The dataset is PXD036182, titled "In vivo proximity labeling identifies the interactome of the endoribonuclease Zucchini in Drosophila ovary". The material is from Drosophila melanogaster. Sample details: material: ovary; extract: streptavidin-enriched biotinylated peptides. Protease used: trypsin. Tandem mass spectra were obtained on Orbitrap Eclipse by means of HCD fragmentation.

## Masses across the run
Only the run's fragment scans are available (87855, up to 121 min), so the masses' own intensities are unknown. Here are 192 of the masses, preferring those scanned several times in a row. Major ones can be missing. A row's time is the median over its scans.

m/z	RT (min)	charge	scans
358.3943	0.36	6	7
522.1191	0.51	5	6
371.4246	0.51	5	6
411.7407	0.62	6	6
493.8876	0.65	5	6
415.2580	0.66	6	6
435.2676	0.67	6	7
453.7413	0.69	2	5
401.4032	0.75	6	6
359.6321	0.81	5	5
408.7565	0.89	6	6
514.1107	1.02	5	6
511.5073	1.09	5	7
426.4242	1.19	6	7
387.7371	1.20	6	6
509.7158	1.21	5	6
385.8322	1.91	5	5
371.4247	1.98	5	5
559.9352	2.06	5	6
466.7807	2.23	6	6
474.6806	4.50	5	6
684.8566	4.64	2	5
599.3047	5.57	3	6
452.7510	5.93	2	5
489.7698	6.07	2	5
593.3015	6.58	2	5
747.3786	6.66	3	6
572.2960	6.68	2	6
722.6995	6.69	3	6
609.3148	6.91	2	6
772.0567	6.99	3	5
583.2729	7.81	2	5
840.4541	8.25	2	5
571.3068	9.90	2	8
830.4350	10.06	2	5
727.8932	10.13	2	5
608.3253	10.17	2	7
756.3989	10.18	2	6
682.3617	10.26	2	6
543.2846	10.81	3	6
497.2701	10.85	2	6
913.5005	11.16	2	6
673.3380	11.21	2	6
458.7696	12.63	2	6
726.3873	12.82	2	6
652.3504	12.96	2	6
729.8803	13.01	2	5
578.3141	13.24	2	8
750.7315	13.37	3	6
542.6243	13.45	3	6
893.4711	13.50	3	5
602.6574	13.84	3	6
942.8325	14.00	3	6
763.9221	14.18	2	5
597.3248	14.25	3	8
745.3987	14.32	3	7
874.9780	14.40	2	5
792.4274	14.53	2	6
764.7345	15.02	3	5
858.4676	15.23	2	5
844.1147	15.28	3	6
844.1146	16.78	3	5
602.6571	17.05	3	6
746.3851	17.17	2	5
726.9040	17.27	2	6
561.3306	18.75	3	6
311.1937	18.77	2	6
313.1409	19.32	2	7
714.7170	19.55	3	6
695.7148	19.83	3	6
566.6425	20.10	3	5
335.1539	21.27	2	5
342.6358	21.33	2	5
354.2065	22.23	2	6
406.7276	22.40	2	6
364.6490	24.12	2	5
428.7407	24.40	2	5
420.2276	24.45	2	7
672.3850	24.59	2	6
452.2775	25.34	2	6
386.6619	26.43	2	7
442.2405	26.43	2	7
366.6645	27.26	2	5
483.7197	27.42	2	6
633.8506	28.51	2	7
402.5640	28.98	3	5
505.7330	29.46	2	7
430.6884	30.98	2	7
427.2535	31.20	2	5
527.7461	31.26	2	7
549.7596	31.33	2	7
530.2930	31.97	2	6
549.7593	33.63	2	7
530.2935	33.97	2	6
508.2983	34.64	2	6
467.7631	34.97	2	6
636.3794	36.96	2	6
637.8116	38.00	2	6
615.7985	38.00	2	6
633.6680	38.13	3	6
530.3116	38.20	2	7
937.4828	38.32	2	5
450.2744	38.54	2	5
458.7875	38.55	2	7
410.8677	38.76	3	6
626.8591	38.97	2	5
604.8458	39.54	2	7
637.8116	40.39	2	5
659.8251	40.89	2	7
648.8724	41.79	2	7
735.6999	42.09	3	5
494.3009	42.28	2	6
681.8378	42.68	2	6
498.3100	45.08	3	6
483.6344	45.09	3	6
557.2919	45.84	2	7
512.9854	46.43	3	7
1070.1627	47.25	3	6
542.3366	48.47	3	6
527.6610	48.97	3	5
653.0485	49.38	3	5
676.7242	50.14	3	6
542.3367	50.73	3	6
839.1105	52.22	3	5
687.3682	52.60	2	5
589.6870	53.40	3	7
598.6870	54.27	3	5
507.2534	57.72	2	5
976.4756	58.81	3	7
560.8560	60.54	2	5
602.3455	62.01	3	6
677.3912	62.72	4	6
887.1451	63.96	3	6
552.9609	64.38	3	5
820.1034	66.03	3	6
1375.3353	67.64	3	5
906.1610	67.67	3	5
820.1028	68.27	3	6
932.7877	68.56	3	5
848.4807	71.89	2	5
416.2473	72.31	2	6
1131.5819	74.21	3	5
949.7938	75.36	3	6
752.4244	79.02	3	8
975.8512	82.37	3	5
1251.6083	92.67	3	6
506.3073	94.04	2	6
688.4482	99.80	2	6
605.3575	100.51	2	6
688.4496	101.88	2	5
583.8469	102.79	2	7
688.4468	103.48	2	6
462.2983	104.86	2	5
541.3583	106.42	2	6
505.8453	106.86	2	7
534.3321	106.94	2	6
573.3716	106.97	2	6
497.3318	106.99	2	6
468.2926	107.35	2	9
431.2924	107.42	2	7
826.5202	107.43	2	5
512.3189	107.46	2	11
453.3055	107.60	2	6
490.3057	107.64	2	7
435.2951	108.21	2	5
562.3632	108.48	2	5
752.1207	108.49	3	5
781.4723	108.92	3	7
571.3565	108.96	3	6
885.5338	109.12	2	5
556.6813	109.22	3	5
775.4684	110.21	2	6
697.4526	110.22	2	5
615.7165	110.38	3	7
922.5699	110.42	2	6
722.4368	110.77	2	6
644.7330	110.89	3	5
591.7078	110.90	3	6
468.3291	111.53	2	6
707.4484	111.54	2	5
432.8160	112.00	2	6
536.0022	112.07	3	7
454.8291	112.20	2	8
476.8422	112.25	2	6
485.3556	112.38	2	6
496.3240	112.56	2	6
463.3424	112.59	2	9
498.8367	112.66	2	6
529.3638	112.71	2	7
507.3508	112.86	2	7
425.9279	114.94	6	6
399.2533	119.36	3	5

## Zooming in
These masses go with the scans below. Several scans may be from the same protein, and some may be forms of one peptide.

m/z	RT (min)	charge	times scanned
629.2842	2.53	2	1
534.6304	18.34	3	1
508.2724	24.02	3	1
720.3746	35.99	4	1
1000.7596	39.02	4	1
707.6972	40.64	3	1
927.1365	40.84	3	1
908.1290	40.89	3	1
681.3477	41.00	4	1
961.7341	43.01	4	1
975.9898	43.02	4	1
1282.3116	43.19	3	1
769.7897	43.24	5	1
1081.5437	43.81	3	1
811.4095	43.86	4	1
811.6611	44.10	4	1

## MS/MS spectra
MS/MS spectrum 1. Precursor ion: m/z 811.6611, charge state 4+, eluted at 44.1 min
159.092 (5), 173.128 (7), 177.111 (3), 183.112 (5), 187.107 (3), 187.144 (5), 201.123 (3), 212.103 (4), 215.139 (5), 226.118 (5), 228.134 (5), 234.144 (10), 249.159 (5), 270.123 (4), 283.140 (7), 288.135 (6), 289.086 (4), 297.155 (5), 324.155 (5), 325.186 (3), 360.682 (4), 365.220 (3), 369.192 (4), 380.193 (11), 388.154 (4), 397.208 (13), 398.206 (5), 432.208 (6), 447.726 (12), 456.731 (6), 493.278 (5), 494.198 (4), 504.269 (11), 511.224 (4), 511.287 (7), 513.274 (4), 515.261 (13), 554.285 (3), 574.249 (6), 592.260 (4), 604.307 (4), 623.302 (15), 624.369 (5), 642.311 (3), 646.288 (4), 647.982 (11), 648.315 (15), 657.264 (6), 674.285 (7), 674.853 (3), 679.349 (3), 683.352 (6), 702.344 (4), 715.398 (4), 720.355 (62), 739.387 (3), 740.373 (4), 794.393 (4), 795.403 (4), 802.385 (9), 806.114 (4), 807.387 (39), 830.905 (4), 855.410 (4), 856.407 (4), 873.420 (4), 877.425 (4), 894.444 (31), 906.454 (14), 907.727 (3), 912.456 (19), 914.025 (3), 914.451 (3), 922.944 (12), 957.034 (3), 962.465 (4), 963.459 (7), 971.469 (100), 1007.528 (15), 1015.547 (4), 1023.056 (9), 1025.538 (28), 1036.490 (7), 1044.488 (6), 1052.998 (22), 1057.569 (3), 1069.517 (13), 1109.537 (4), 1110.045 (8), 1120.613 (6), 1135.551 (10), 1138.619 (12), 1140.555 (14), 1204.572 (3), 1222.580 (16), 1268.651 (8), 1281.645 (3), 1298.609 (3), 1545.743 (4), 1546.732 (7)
Ions assigned: {"971.469": "y17(2+)", "720.355": "y6", "807.387": "y7", "1025.538": "b10", "1052.998": "y18(2+)", "912.456": "b9", "648.315": "y17(3+) 13C", "623.302": "y5", "1007.528": "b10-H2O", "906.454": "y8", "1140.555": "y10", "1069.517": "y9", "515.261": "b4", "397.208": "y3", "922.944": "y16(2+)", "1138.619": "b11", "647.982": "y17(3+)", "234.144": "y2", "1268.651": "y11", "1110.045": "y19(2+) 13C", "674.285": "internal PGQNNY", "511.287": "internal PAGATL", "283.140": "internal PGQ", "173.128": "internal TV-CO", "1044.488": "y18-NH3(2+)", "574.249": "internal PPEYS", "1120.613": "b11-H2O", "288.135": "b2", "683.352": "b6", "228.134": "internal VQ", "297.155": "internal QPA", "159.092": "W immonium", "187.144": "internal TL-CO", "183.112": "internal TV-H2O", "324.155": "internal PPE", "226.118": "internal QP", "215.139": "internal TL", "369.192": "b3-H2O", "740.373": "b7", "360.682": "y6(2+)", "511.224": "internal PGQNN", "962.465": "y17-H2O(2+)", "1109.537": "y19(2+)", "270.123": "b2-H2O", "1545.743": "y13", "325.186": "internal VQP", "187.107": "internal VS", "201.123": "internal TV"}
Best hit: WTVQPAGATLLYPGQNNYKAYVSPPEYSK isolated at M+1
Certainty: 99%

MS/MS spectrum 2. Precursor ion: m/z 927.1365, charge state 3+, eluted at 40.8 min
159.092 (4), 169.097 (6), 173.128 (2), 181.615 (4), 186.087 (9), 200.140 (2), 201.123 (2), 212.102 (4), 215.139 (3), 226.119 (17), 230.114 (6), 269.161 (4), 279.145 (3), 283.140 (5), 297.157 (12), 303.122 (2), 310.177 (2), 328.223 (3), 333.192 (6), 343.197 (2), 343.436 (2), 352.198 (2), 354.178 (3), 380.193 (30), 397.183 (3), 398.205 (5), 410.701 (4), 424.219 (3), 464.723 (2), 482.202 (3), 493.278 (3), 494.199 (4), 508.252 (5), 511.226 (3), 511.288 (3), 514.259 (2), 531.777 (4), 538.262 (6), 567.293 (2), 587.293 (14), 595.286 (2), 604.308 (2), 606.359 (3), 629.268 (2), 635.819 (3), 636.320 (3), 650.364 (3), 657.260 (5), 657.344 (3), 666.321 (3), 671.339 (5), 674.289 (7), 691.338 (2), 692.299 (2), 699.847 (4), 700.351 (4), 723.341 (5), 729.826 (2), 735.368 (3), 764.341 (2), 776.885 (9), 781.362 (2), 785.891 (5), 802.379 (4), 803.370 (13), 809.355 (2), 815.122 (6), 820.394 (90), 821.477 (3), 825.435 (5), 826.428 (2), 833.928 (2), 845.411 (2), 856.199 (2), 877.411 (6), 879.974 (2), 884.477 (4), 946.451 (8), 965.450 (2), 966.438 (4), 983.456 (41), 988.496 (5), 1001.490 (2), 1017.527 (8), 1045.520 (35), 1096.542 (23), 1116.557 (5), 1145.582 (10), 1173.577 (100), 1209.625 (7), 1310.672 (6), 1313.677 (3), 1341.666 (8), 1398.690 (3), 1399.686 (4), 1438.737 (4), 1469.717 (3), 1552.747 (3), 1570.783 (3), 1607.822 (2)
Ions assigned: {"1173.577": "b10", "820.394": "y7", "983.456": "y8", "1045.520": "b9", "1096.542": "y9", "226.119": "internal QP", "587.293": "b10(2+)", "803.370": "y7-NH3", "297.157": "internal QPA", "1145.582": "a10", "186.087": "b2", "776.885": "b15-H2O(2+)", "1017.527": "a9", "1341.666": "b12", "946.451": "b8", "674.289": "internal PGQNNY", "1209.625": "y10", "230.114": "internal GAT", "169.097": "internal PA", "538.262": "y4", "1310.672": "y11", "723.341": "y6", "283.140": "internal PGQ", "398.205": "internal PAGAT", "671.339": "b12(2+)", "785.891": "b15(2+)", "700.351": "b13(2+) 13C", "699.847": "b13(2+)", "159.092": "W immonium", "966.438": "y8-NH3", "1399.686": "b13 13C", "1438.737": "y13", "212.102": "internal GAT-H2O", "410.701": "y7(2+)", "1469.717": "b14", "511.226": "internal PGQNN", "636.320": "b11(2+) 13C", "1398.690": "b13", "1570.783": "b15", "635.819": "b11(2+)", "666.321": "y5", "215.139": "internal TL", "735.368": "b14(2+)", "328.223": "internal TLL", "397.183": "internal PGQN", "1313.677": "a12", "354.178": "internal QPAG", "511.288": "internal PAGATL", "424.219": "y3", "691.338": "b13-NH3(2+)", "845.411": "b7", "310.177": "y2", "514.259": "b9-H2O(2+)", "464.723": "b8-H2O(2+)", "173.128": "internal TV-CO", "343.197": "internal GATL", "201.123": "internal TV"}
Best hit: [+57.0215]-AGYGPRWTVQPAGATLLYPGQNNYK
Certainty: 60%

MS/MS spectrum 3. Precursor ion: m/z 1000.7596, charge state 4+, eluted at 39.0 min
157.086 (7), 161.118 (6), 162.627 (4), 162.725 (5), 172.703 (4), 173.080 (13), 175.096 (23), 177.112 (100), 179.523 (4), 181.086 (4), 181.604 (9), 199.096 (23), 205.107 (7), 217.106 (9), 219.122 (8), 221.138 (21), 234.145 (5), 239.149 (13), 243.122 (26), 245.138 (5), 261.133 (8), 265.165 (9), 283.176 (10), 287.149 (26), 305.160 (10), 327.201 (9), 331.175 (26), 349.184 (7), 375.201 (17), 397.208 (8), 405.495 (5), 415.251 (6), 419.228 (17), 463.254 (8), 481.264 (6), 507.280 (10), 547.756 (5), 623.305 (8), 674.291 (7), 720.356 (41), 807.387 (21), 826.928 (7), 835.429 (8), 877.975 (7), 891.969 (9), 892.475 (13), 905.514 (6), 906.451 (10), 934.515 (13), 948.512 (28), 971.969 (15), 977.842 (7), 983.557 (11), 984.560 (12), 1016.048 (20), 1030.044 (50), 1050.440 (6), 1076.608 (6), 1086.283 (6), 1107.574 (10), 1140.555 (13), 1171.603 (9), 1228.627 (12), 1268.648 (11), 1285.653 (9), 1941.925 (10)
Ions assigned: {"1030.044": "b19(2+)", "720.356": "y6", "948.512": "b18(2+)", "807.387": "y7", "892.475": "b17(2+) 13C", "1140.555": "y10", "1268.648": "y11", "1941.925": "y17", "906.451": "y8", "891.969": "b17(2+)", "835.429": "b16(2+)", "397.208": "y3", "623.305": "y5", "826.928": "b16-NH3(2+)", "977.842": "b27(3+)", "349.184": "b9(3+)", "674.291": "internal PGQNNY", "234.145": "y2"}
Best hit: RAGYGPRWTVQPAGATLLYPGQNNYKAYVSPPEYSK
Certainty: 90%

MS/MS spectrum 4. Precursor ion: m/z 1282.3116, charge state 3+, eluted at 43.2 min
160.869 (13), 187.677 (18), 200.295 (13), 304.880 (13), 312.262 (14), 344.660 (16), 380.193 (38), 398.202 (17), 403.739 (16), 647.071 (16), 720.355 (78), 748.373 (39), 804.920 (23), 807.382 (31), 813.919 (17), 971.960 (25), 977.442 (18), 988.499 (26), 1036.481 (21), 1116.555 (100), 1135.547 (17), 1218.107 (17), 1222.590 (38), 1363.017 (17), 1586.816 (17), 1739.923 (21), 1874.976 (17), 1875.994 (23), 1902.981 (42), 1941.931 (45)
Ions assigned: {"1116.555": "b10", "720.355": "y6", "1941.931": "y17", "1902.981": "b18", "748.373": "b15-H2O(2+)", "807.382": "y7", "988.499": "b9", "1875.994": "a18 13C", "804.920": "b16-H2O(2+)", "1739.923": "b17", "1874.976": "a18", "813.919": "b16(2+)", "398.202": "internal PAGAT"}
Best hit: AGYGPRWTVQPAGATLLYPGQNNYKAYVSPPEYSK isolated at M+1
Certainty: 60%

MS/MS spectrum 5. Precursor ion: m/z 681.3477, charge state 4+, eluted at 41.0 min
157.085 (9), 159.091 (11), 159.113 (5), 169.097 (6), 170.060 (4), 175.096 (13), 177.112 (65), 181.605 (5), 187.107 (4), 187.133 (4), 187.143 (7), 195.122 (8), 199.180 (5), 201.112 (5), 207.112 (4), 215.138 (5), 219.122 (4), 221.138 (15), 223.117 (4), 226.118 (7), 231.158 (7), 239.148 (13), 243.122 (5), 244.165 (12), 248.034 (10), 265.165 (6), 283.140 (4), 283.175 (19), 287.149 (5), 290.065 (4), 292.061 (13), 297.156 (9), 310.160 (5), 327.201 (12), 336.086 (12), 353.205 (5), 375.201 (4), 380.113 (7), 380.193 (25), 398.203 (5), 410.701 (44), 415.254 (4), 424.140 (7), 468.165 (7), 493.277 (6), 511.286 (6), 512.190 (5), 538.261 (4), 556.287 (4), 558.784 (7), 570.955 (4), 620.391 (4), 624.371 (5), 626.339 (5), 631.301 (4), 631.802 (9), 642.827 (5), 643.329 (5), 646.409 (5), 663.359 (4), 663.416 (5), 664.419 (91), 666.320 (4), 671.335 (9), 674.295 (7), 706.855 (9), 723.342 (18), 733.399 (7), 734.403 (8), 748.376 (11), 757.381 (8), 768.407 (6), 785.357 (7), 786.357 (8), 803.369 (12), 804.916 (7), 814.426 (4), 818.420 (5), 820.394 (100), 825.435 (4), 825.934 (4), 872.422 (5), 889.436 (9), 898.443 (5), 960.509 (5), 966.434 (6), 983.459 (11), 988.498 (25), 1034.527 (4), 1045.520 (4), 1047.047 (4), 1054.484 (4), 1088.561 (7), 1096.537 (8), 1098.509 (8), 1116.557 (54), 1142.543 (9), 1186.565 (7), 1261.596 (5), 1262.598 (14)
Ions assigned: {"820.394": "y7", "1116.557": "b10", "410.701": "y7(2+)", "988.498": "b9", "723.342": "y6", "803.369": "y7-NH3", "748.376": "b15-H2O(2+)", "159.091": "W immonium", "983.459": "y8", "889.436": "b8", "297.156": "internal QPA", "671.335": "b13(2+)", "706.855": "b14(2+)", "757.381": "b15(2+)", "1096.537": "y9", "558.784": "b10(2+)", "226.118": "internal PAG", "804.916": "b16-H2O(2+)", "1088.561": "a10", "511.286": "internal PAGATL", "966.434": "y8-NH3", "960.509": "a9", "643.329": "b12(2+) 13C", "398.203": "internal PAGAT", "642.827": "b12(2+)", "538.261": "y4", "283.140": "internal PGQ", "666.320": "y5"}
Best hit: AGYGPRWTVQPAGATLLYPGQNNYK
Certainty: 99%
Probably co-isolated: VSQRYVIGTSSKVDLGAFKVPEHLNDAYFR (5+, m/z 680.16): b2 187.107, y4 556.287, b6 733.399, y6 785.357, y7 898.443, y10 1261.596

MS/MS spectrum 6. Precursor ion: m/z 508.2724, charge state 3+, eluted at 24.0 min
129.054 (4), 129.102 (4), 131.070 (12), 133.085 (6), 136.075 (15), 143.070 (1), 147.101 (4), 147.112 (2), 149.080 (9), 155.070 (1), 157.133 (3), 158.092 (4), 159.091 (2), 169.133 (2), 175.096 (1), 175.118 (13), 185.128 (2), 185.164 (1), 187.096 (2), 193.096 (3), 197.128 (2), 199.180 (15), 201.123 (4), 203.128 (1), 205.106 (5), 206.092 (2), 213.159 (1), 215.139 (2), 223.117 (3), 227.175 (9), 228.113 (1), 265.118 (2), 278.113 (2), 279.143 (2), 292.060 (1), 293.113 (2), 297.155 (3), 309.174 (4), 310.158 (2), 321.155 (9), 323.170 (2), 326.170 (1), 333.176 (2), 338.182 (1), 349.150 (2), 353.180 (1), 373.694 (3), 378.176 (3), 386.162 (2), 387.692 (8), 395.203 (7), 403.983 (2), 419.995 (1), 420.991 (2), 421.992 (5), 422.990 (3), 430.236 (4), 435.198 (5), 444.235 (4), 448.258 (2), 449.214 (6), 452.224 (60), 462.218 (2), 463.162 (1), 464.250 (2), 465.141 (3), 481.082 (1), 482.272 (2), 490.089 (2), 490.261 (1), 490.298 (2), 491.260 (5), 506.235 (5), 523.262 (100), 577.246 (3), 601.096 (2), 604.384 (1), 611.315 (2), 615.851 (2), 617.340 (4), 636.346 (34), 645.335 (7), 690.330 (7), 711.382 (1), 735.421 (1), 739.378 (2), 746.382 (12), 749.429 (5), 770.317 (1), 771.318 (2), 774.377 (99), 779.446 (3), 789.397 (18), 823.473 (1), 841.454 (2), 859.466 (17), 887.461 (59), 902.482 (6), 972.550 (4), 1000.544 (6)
Ions assigned: {"523.262": "y5", "774.377": "b6", "452.224": "y4", "887.461": "b7", "636.346": "y6", "859.466": "a7", "199.180": "internal II-CO", "136.075": "Y immonium", "175.118": "y1", "746.382": "a6", "321.155": "y2-NH3", "227.175": "internal II", "387.692": "b6(2+)", "395.203": "y3", "645.335": "b5", "449.214": "b3", "1000.544": "b8", "435.198": "y4-NH3", "749.429": "y7", "506.235": "y5-NH3", "972.550": "a8", "444.235": "b7(2+)", "158.092": "y1-NH3", "617.340": "a5", "157.133": "internal IA-CO", "378.176": "y3-NH3", "197.128": "internal PV", "482.272": "internal ERPV", "265.118": "a2", "185.128": "internal IA", "169.133": "internal PV-CO", "293.113": "b2", "615.851": "y11(2+)", "323.170": "b5(2+)", "278.113": "internal GGY", "349.150": "internal AGGY", "326.170": "internal PVE", "338.182": "y2"}
Best hit: YERPVEIIAGGYR
Certainty: 99%

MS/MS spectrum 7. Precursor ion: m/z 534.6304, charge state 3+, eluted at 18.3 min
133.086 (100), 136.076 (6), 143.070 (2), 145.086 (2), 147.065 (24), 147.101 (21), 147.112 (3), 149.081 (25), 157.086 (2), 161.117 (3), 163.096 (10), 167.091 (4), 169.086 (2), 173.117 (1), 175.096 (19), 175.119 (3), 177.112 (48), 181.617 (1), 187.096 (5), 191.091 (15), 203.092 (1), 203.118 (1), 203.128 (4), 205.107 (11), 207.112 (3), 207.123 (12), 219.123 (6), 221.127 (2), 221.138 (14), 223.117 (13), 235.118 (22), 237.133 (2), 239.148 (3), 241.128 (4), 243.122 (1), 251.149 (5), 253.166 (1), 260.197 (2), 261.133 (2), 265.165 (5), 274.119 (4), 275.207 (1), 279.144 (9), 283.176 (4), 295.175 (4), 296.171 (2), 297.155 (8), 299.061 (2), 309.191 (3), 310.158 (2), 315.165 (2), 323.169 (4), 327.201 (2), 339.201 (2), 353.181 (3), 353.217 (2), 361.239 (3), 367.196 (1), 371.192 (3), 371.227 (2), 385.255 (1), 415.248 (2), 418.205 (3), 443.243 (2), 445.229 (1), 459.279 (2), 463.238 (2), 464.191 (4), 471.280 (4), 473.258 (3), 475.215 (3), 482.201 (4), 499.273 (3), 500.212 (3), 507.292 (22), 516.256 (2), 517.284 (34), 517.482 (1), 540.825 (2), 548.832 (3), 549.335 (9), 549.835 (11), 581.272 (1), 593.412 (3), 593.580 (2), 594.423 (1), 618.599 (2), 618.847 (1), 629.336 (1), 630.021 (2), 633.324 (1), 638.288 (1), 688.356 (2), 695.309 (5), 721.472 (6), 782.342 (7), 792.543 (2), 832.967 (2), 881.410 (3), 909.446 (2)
Ions assigned: {"782.342": "y8", "721.472": "b6", "136.076": "Y immonium", "695.309": "y7", "175.119": "y1", "593.412": "b5", "418.205": "y4", "361.239": "b6(2+)", "881.410": "y9", "688.356": "y13(2+)", "638.288": "y6", "581.272": "y5"}
Best hit: ILRPIQVSGGYGGER
Certainty: 90%

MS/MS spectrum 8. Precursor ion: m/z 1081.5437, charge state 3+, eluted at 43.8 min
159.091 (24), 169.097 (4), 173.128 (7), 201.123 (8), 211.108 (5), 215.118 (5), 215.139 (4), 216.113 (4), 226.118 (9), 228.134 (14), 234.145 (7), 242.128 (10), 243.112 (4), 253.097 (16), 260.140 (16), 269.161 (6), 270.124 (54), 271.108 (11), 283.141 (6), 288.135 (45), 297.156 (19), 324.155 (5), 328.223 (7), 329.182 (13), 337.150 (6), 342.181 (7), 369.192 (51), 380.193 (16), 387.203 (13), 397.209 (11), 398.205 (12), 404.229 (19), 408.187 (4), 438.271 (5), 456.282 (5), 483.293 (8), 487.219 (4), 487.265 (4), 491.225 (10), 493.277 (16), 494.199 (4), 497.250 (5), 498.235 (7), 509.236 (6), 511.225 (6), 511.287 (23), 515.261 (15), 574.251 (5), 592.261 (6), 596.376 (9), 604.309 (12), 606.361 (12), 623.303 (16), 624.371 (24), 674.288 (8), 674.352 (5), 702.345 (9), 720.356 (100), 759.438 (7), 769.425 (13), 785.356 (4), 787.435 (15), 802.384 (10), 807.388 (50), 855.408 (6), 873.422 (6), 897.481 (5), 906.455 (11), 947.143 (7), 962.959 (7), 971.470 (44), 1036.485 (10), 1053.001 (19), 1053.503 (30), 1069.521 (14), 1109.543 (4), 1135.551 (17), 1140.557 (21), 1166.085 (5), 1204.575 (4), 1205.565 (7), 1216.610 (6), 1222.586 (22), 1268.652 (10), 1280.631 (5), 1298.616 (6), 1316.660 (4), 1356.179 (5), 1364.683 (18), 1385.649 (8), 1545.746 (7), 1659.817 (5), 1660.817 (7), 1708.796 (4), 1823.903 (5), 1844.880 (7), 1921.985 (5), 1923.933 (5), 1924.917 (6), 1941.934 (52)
Relative to scan 3, the neutral mass is about 757.40 Da lighter. Recurring here: that scan's y3, y5, y6, y7, y8, y10, y11 and y17.
Ions assigned: {"720.356": "y6", "270.124": "b2-H2O", "1941.934": "y17", "369.192": "b3-H2O", "807.388": "y7", "288.135": "b2", "971.470": "y17(2+)", "1053.503": "y18(2+) 13C", "159.091": "W immonium", "511.287": "internal PAGATL", "1140.557": "y10", "1053.001": "y18(2+)", "297.156": "internal QPA", "1364.683": "y25(2+)", "260.140": "a2", "623.303": "y5", "515.261": "b4", "1069.521": "y9", "228.134": "internal VQ", "329.182": "internal TVQ", "387.203": "b3", "398.205": "internal PAGAT", "906.455": "y8", "397.209": "y3", "1268.652": "y11", "702.345": "y6-H2O", "226.118": "internal QP", "201.123": "internal TV", "674.288": "internal PGQNNY", "1545.746": "y13", "173.128": "internal TV-CO", "962.959": "y17-NH3(2+)", "234.145": "y2", "498.235": "b4-NH3", "328.223": "internal TLL", "1844.880": "y16", "511.225": "internal PGQNN", "1924.917": "y17-NH3", "283.141": "internal PGQ", "1216.610": "y21(2+)", "497.250": "b4-H2O", "574.251": "internal PPEYS", "1356.179": "y25-NH3(2+)", "324.155": "internal PPE", "1280.631": "y23(2+)", "1166.085": "y20(2+)", "1923.933": "y17-H2O", "215.139": "internal TL", "487.219": "internal PPEY", "1109.543": "y19(2+)", "487.265": "a4", "169.097": "internal PA"}
Best hit: WTVQPAGATLLYPGQNNYKAYVSPPEYSK
Certainty: 99%

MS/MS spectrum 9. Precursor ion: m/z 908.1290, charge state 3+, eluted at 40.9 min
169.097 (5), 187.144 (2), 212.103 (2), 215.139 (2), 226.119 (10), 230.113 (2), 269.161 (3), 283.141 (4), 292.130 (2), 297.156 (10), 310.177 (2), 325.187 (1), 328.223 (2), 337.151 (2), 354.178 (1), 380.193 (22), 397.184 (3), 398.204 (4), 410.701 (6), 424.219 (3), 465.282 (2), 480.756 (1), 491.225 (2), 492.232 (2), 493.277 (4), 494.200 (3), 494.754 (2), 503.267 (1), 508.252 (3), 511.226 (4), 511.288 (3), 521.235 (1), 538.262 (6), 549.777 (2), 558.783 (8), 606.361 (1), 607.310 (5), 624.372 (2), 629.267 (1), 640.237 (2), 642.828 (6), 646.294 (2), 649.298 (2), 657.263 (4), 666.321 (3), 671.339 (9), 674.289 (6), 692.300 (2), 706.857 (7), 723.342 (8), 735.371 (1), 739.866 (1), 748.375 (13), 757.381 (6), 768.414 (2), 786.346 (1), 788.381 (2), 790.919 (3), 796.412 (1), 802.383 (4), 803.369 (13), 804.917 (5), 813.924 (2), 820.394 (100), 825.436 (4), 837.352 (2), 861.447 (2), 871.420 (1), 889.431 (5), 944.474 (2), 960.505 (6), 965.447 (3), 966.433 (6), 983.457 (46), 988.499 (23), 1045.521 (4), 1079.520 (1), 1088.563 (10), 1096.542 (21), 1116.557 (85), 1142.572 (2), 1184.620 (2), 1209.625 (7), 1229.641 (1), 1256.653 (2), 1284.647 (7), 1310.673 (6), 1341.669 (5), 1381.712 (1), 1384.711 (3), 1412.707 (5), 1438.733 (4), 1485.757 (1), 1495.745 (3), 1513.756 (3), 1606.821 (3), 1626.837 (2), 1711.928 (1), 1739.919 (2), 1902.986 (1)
The same neutral mass as scan 5, in a different charge state and at about the same time. Shared peaks include scan 5's b15(2+), y4, y5, y6, y7, y7(2+), y8 and y9.
Ions assigned: {"820.394": "y7", "1116.557": "b10", "983.457": "y8", "988.499": "b9", "1096.542": "y9", "748.375": "b15-H2O(2+)", "803.369": "y7-NH3", "1088.563": "a10", "226.119": "internal QP", "297.156": "internal QPA", "671.339": "b13(2+)", "558.783": "b10(2+)", "723.342": "y6", "1284.647": "b12", "1209.625": "y10", "706.857": "b14(2+)", "966.433": "y8-NH3", "757.381": "b15(2+)", "410.701": "y7(2+)", "960.505": "a9", "642.828": "b12(2+)", "538.262": "y4", "674.289": "internal PGQNNY", "1310.673": "y11", "1412.707": "b14", "804.917": "b16-H2O(2+)", "607.310": "b11(2+)", "889.431": "b8", "169.097": "internal PA", "1341.669": "b13", "398.204": "internal PAGAT", "1438.733": "y13", "283.141": "internal PGQ", "511.226": "internal PGQNN", "1495.745": "b15-H2O", "511.288": "internal PAGATL", "424.219": "y3", "1606.821": "y15", "397.184": "internal PGQN", "1384.711": "a14", "666.321": "y5", "1513.756": "b15", "215.139": "internal TL", "492.232": "y8(2+)", "212.103": "internal GAT-H2O", "1256.653": "a12", "813.924": "b16(2+)", "310.177": "y2", "292.130": "b3", "1626.837": "b16", "1739.919": "b17", "768.414": "internal PRWTVQ", "549.777": "b10-H2O(2+)", "328.223": "internal TLL", "230.113": "internal GAT", "788.381": "b7", "649.298": "y5-NH3", "494.754": "b9(2+)", "187.144": "internal TL-CO", "325.187": "internal VQP", "521.235": "y4-NH3", "871.420": "b8-H2O", "1711.928": "a17", "1902.986": "b18", "354.178": "internal QPAG", "1079.520": "y9-NH3", "1485.757": "a15", "1381.712": "y12"}
Best hit: AGYGPRWTVQPAGATLLYPGQNNYK
Certainty: 99%

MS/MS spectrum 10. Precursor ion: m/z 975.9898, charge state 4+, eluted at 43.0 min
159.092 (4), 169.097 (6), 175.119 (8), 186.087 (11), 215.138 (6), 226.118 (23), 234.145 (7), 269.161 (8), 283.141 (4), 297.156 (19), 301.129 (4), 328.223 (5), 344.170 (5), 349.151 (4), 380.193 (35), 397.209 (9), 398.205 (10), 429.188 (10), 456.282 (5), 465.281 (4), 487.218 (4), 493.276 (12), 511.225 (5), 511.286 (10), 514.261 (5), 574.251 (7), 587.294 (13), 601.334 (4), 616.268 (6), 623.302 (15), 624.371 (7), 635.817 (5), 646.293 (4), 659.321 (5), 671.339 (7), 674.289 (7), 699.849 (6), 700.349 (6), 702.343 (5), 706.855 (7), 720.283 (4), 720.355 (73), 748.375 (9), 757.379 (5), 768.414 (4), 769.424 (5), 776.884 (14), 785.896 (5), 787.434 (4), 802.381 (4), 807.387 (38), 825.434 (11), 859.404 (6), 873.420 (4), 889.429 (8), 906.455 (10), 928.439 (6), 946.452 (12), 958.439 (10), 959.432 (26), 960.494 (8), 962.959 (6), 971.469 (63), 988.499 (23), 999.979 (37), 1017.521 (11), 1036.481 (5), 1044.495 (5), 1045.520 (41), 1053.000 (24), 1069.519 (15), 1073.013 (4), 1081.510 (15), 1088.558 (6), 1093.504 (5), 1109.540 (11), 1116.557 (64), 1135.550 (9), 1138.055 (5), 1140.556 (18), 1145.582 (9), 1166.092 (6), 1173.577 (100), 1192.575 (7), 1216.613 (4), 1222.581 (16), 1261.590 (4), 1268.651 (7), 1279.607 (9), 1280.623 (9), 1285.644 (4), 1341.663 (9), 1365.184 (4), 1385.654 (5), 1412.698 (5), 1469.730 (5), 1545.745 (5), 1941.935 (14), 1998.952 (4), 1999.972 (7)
Against scan 3, the neutral mass is about 99.08 Da lighter. The peaks in common include that scan's y3, y5, y6, y7, y8, y10, y11 and y17. Moved by the same mass, divided by the ion's charge: scan 3's b16(2+) to 785.896 (b15(2+) here).
Ions assigned: {"1173.577": "b10", "720.355": "y6", "971.469": "y17(2+)", "1045.520": "b9", "807.387": "y7", "1053.000": "y18(2+)", "226.118": "internal QP", "297.156": "internal QPA", "1140.556": "y10", "623.302": "y5", "1069.519": "y9", "776.884": "b15-H2O(2+)", "1941.935": "y17", "587.294": "b10(2+)", "946.452": "b8", "1017.521": "a9", "1109.540": "y19(2+)", "186.087": "b2", "398.205": "internal PAGAT", "906.455": "y8", "511.286": "internal PAGATL", "397.209": "y3", "1145.582": "a10", "1341.663": "b12", "889.429": "y8-NH3", "674.289": "internal PGQNNY", "574.251": "internal PPEYS", "1268.651": "y11", "671.339": "b12(2+)", "234.145": "y2", "928.439": "b8-H2O", "169.097": "internal PA", "962.959": "y17-NH3(2+)", "215.138": "internal TL", "700.349": "b13(2+) 13C", "1166.092": "y20(2+)", "699.849": "b13(2+)", "635.817": "b11(2+)", "514.261": "b9-H2O(2+)", "1044.495": "y18-NH3(2+)", "659.321": "b6", "785.896": "b15(2+)", "328.223": "internal TLL", "1545.745": "y13", "702.343": "y18(3+)", "1469.730": "b14", "511.225": "internal PGQNN", "1216.613": "y21(2+)", "283.141": "internal PGQ", "159.092": "W immonium", "487.218": "internal PPEY", "349.151": "b3", "768.414": "internal PRWTVQ"}
Best hit: [+57.0215]-AGYGPRWTVQPAGATLLYPGQNNYKAYVSPPEYSK
Certainty: 50%

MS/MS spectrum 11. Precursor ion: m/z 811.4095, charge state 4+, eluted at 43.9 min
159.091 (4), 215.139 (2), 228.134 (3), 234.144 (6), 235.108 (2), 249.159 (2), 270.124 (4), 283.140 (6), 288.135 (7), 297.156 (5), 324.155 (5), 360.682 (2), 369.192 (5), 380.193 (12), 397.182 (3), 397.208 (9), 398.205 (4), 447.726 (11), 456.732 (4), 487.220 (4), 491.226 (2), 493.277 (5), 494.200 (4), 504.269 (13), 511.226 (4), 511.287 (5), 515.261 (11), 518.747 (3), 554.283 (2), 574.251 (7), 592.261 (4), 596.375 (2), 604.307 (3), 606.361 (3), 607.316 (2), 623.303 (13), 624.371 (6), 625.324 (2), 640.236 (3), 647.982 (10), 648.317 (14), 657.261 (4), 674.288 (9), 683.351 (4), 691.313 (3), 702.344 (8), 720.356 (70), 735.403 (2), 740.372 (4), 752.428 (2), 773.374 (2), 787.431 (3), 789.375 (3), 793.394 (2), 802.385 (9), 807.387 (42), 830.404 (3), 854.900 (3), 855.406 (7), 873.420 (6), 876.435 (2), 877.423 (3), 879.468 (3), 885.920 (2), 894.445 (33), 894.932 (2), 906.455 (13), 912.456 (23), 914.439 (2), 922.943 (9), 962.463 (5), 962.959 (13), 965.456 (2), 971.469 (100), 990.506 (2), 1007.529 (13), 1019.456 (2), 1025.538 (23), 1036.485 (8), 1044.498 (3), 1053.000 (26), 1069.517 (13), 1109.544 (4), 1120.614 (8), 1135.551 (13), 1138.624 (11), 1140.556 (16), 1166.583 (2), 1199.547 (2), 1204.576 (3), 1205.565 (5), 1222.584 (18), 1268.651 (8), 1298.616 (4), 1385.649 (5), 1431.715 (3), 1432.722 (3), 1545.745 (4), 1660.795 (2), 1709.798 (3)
Same neutral mass as scan 8, in a different charge state and at about the same time. Shared peaks include that scan's y8, y9, y10, y11, y13, y17(2+), y18(2+) and y19(2+).
Ions assigned: {"971.469": "y17(2+)", "720.356": "y6", "807.387": "y7", "1053.000": "y18(2+)", "1025.538": "b10", "912.456": "b9", "1140.556": "y10", "648.317": "y17(3+) 13C", "1069.517": "y9", "623.303": "y5", "906.455": "y8", "962.959": "y17-NH3(2+)", "1007.529": "b10-H2O", "1138.624": "b11", "515.261": "b4", "647.982": "y17(3+)", "397.208": "y3", "922.943": "y16(2+)", "674.288": "internal PGQNNY", "1268.651": "y11", "1120.614": "b11-H2O", "288.135": "b2", "574.251": "internal PPEYS", "234.144": "y2", "283.140": "internal PGQ", "297.156": "internal QPA", "324.155": "internal PPE", "369.192": "b3-H2O", "962.463": "y17-H2O(2+)", "511.287": "internal PAGATL", "270.124": "b2-H2O", "1109.544": "y19(2+)", "511.226": "internal PGQNN", "740.372": "b7", "159.091": "W immonium", "487.220": "internal PPEY", "1545.745": "y13", "683.351": "b6", "398.205": "internal PAGAT", "1432.722": "y12 13C", "1044.498": "y18-NH3(2+)", "789.375": "y7-H2O", "397.182": "internal PGQN", "830.404": "y14(2+)", "1431.715": "y12", "228.134": "internal VQ", "793.394": "b8-H2O", "914.439": "y16-NH3(2+)", "885.920": "y15-NH3(2+)", "360.682": "y6(2+)", "235.108": "internal AY", "215.139": "internal TL"}
Best hit: WTVQPAGATLLYPGQNNYKAYVSPPEYSK
Certainty: 99%

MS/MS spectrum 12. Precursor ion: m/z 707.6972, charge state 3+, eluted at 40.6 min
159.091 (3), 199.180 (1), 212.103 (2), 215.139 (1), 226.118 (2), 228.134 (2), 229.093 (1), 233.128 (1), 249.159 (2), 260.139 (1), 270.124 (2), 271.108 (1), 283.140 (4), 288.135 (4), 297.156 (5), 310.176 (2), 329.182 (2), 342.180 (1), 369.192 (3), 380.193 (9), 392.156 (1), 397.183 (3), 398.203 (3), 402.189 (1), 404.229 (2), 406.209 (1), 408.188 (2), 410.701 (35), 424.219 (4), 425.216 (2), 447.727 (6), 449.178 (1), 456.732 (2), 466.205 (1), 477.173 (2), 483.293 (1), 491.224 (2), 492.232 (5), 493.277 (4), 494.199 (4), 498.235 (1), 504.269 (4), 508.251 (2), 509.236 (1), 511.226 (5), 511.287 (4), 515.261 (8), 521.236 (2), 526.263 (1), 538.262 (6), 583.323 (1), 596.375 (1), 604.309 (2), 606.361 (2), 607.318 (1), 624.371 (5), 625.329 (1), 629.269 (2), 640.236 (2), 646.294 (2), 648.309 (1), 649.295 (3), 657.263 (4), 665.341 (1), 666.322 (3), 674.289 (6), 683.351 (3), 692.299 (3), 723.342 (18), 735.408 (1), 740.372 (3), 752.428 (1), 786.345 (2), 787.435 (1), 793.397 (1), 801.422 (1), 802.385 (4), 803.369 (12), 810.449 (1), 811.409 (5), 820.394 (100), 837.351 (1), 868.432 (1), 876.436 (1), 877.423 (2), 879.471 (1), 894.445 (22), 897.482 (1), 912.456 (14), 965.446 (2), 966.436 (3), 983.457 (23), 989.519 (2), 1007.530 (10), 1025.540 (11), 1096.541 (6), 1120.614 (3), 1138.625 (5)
Compared with scan 5, the neutral mass is about 601.29 Da lighter. The peaks in common include scan 5's y4, y5, y6, y7, y7(2+), y8 and y9. Moved by the same mass: scan 5's b10 to 515.261 (b4 here).
Ions assigned: {"820.394": "y7", "410.701": "y7(2+)", "983.457": "y8", "894.445": "b9-H2O", "723.342": "y6", "912.456": "b9", "803.369": "y7-NH3", "1025.540": "b10", "1007.530": "b10-H2O", "515.261": "b4", "538.262": "y4", "674.289": "internal PGQNNY", "1096.541": "y9", "811.409": "b8", "492.232": "y8(2+)", "1138.625": "b11", "297.156": "internal QPA", "511.226": "internal PGQNN", "511.287": "internal PAGATL", "288.135": "b2", "283.140": "internal PGQ", "424.219": "y3", "369.192": "b3-H2O", "666.322": "y5", "397.183": "internal PGQN", "740.372": "b7", "159.091": "W immonium", "966.436": "y8-NH3", "1120.614": "b11-H2O", "398.203": "internal PAGAT", "649.295": "y5-NH3", "683.351": "b6", "310.176": "y2", "270.124": "b2-H2O", "228.134": "internal VQ", "521.236": "y4-NH3", "329.182": "internal TVQ", "226.118": "internal QP", "793.397": "b8-H2O", "402.189": "y7-NH3(2+)", "215.139": "internal TL", "406.209": "y3-H2O", "260.139": "a2", "498.235": "b4-NH3", "392.156": "internal NNY", "665.341": "b6-H2O", "229.093": "internal NN"}
Best hit: WTVQPAGATLLYPGQNNYK
Certainty: 99%

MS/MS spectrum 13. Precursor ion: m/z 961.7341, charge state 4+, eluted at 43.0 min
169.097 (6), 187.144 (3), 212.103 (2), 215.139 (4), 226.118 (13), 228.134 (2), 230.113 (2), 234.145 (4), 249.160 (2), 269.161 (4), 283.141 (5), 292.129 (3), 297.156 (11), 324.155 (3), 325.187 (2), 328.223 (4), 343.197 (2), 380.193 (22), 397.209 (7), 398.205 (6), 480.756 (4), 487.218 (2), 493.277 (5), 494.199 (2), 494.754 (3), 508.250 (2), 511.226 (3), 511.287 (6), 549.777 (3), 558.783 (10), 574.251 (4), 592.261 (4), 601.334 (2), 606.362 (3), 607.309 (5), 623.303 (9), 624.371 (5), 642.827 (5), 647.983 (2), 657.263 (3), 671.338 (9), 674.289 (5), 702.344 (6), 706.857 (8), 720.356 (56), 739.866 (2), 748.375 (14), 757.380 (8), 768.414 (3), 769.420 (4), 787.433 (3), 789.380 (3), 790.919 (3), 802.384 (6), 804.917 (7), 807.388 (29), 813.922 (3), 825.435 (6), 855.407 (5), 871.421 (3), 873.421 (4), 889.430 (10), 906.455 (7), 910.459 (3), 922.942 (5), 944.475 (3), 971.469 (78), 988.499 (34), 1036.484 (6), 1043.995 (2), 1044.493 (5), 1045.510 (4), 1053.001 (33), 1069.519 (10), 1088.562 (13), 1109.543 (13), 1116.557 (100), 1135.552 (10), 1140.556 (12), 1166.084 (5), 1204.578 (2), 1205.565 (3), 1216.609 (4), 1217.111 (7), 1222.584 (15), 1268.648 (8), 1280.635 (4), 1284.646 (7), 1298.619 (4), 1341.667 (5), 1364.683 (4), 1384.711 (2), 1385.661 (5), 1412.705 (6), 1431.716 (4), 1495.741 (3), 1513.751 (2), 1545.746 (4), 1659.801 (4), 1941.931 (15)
Relative to scan 3, the neutral mass is about 156.10 Da lighter. Recurring here: scan 3's y3, y5, y6, y7, y8, y10, y11 and y17. Shifted by that mass, divided by the ion's charge: scan 3's b16(2+) to 757.380 (b15(2+) here), b17(2+) to 813.922 (b16(2+) here).
Ions assigned: {"1116.557": "b10", "971.469": "y17(2+)", "720.356": "y6", "988.499": "b9", "1053.001": "y18(2+)", "807.388": "y7", "1941.931": "y17", "748.375": "b15-H2O(2+)", "1109.543": "y19(2+)", "1088.562": "a10", "226.118": "internal QP", "1140.556": "y10", "297.156": "internal QPA", "1069.519": "y9", "889.430": "b8", "558.783": "b10(2+)", "671.338": "b13(2+)", "623.303": "y5", "706.857": "b14(2+)", "1268.648": "y11", "757.380": "b15(2+)", "1284.646": "b12", "906.455": "y8", "397.209": "y3", "804.917": "b16-H2O(2+)", "1217.111": "y21(2+) 13C", "169.097": "internal PA", "398.205": "internal PAGAT", "511.287": "internal PAGATL", "1412.705": "b14", "642.827": "b12(2+)", "607.309": "b11(2+)", "1166.084": "y20(2+)", "1044.493": "y18-NH3(2+)", "283.141": "internal PGQ", "1341.667": "b13", "922.942": "y16(2+)", "674.289": "internal PGQNNY", "234.145": "y2", "1280.635": "y23(2+)", "215.139": "internal TL", "328.223": "internal TLL", "1364.683": "y25(2+)", "1216.609": "y21(2+)", "1431.716": "y12", "574.251": "internal PPEYS", "1659.801": "y14", "1545.746": "y13", "324.155": "internal PPE", "494.754": "b9(2+)", "1495.741": "b15-H2O", "871.421": "b8-H2O", "768.414": "internal PRWTVQ", "813.922": "b16(2+)", "187.144": "internal TL-CO", "511.226": "internal PGQNN", "789.380": "y7-H2O", "549.777": "b10-H2O(2+)", "292.129": "b3", "487.218": "internal PPEY", "1513.751": "b15", "1384.711": "a14", "230.113": "internal GAT", "343.197": "internal GATL", "228.134": "internal VQ", "647.983": "y17(3+)", "325.187": "internal VQP", "212.103": "internal GAT-H2O", "1043.995": "y18-H2O(2+)"}
Best hit: AGYGPRWTVQPAGATLLYPGQNNYKAYVSPPEYSK
Certainty: 99%

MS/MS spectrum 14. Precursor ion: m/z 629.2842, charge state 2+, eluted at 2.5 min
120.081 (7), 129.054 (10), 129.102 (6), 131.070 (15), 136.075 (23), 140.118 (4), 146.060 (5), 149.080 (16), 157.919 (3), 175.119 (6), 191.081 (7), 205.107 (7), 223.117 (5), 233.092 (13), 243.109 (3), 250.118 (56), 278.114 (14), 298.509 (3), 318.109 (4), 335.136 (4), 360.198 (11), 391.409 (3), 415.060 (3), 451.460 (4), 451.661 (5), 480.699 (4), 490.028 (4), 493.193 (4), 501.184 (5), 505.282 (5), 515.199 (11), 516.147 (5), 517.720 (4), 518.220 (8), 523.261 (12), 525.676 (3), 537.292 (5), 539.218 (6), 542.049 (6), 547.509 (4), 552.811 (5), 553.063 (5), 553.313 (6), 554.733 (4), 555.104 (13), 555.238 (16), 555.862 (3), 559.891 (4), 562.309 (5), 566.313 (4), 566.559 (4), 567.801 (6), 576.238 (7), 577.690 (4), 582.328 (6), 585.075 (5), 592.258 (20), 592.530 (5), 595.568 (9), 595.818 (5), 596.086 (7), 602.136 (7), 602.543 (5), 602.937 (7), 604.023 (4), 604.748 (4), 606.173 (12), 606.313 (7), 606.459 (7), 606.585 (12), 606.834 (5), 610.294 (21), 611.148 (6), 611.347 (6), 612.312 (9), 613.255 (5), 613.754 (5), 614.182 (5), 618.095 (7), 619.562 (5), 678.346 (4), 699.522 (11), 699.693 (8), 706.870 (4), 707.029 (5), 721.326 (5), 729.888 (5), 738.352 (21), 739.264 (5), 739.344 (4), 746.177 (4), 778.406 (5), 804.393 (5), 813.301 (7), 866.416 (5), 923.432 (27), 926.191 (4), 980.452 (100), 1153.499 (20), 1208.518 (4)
Ions assigned: {"980.452": "y9", "250.118": "a2", "923.432": "y8", "136.075": "Y immonium", "610.294": "y5", "738.352": "y6", "278.114": "b2", "523.261": "y4", "360.198": "y3", "175.119": "y1", "866.416": "y7", "721.326": "y6-NH3", "335.136": "b3", "318.109": "b3-NH3", "243.109": "internal GGQ"}
Best hit: NYGGQQSYGQR
Certainty: 99%

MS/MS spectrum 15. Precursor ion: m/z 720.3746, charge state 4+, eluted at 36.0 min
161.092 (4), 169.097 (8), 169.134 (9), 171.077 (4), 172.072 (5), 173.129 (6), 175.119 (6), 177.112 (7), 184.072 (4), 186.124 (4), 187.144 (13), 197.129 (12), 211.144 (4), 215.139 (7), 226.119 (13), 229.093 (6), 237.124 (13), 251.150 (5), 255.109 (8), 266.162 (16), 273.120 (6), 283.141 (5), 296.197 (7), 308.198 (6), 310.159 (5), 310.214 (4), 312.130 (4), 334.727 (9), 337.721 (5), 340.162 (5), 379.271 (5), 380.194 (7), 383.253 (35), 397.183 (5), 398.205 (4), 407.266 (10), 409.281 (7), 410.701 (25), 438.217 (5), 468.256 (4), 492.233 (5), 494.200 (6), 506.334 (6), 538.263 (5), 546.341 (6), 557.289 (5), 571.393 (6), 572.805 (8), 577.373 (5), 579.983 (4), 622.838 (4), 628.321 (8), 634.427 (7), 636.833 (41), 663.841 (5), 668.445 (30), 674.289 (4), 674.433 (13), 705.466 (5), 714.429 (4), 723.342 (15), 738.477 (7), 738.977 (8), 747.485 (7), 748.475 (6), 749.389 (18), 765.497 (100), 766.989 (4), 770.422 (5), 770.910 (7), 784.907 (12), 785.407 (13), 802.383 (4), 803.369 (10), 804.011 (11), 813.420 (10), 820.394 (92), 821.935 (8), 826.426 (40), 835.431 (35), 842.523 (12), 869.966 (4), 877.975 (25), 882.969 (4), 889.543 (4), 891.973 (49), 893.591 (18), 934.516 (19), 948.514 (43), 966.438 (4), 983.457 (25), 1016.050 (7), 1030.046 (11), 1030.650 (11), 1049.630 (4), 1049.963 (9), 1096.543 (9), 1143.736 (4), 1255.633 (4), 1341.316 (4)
Relative to scan 9, the neutral mass is about 156.10 Da heavier. The peaks in common include scan 9's y4, y6, y7, y7(2+), y8, y8(2+) and y9. Shifted by that mass, divided by the ion's charge: that scan's b9(2+) to 572.805 (b10(2+) here), b10(2+) to 636.833 (b11(2+) here), b13(2+) to 749.389 (b14(2+) here), b14(2+) to 784.907 (b15(2+) here), b15(2+) to 835.431 (b16(2+) here).
Ions assigned: {"820.394": "y7", "891.973": "b17(2+)", "948.514": "b18(2+)", "636.833": "b11(2+)", "826.426": "b16-H2O(2+)", "835.431": "b16(2+)", "410.701": "y7(2+)", "983.457": "y8", "749.389": "b14(2+)", "723.342": "y6", "226.119": "internal PAG", "785.407": "b15(2+) 13C", "784.907": "b15(2+)", "1030.046": "b19(2+)", "803.369": "y7-NH3", "1096.543": "y9", "572.805": "b10(2+)", "628.321": "b11-NH3(2+)", "397.183": "internal PGQN", "283.141": "internal PGQ", "557.289": "b16(3+)", "492.233": "y8(2+)", "538.263": "y4", "882.969": "b17-H2O(2+)", "674.289": "internal PGQNNY", "966.438": "y8-NH3", "398.205": "internal PAGAT", "1255.633": "b11-NH3"}
Best hit: RAGYGPRWTVQPAGATLLYPGQNNYK
Certainty: 90%

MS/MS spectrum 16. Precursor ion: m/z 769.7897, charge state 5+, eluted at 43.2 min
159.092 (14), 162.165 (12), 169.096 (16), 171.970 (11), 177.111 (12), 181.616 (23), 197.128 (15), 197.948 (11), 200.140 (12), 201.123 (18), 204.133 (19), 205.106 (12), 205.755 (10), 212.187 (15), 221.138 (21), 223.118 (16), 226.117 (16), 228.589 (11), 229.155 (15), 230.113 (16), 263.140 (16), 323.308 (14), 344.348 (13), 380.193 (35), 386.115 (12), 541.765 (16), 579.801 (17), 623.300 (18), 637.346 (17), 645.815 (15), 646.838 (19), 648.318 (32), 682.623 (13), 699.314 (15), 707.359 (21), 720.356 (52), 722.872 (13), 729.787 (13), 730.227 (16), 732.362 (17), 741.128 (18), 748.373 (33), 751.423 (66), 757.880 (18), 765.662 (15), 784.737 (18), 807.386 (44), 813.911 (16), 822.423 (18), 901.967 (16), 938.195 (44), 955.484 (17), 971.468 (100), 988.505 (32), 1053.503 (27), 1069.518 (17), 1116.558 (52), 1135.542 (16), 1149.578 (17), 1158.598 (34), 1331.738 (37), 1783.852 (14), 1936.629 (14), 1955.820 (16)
Ions assigned: {"971.468": "y17(2+)", "1116.558": "b10", "720.356": "y6", "807.386": "y7", "748.373": "b15-H2O(2+)", "988.505": "b9", "707.359": "y12-H2O(2+)", "623.300": "y5", "1069.518": "y9", "226.117": "internal PAG", "230.113": "internal GAT", "813.911": "b16(2+)", "159.092": "W immonium"}
Best hit: AGYGPRWTVQPAGATLLYPGQNNYKAYVSPPEYSK isolated at M+1
Certainty: 60%

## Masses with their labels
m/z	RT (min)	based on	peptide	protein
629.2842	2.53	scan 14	NYGGQQSYGQR	Cp19
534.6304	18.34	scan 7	ILRPIQVSGGYGGER	Cp19
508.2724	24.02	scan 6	YERPVEIIAGGYR	Cp19
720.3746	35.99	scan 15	RAGYGPRWTVQPAGATLLYPGQNNYK	Cp19
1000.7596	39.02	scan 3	RAGYGPRWTVQPAGATLLYPGQNNYKAYVSPPEYSK	Cp19
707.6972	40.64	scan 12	WTVQPAGATLLYPGQNNYK	Cp19
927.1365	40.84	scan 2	[+57.0215]-AGYGPRWTVQPAGATLLYPGQNNYK (uncertain)	Cp19, if the peptide is right
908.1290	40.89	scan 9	AGYGPRWTVQPAGATLLYPGQNNYK	Cp19
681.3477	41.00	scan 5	AGYGPRWTVQPAGATLLYPGQNNYK	Cp19
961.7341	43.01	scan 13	AGYGPRWTVQPAGATLLYPGQNNYKAYVSPPEYSK	Cp19
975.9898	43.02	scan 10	[+57.0215]-AGYGPRWTVQPAGATLLYPGQNNYKAYVSPPEYSK (uncertain)	Cp19, if the peptide is right
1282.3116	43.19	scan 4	AGYGPRWTVQPAGATLLYPGQNNYKAYVSPPEYSK isolated at M+1 (uncertain)	Cp19, if the peptide is right
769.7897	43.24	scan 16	AGYGPRWTVQPAGATLLYPGQNNYKAYVSPPEYSK isolated at M+1 (uncertain)	Cp19, if the peptide is right
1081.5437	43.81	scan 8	WTVQPAGATLLYPGQNNYKAYVSPPEYSK	Cp19
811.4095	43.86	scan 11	WTVQPAGATLLYPGQNNYKAYVSPPEYSK	Cp19
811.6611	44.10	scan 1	WTVQPAGATLLYPGQNNYKAYVSPPEYSK isolated at M+1	Cp19

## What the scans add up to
- Scans 1, 3, 5, 6, 7, 8, 9, 11, 12, 13, 14 and 15: 9 peptides of Chorion protein S19 (Cp19, P07186). These scans cover residues 22-32, 58-70, 77-91 and 101-136 of its 173 residues. Scans 2, 4, 10 and 16 may belong here too.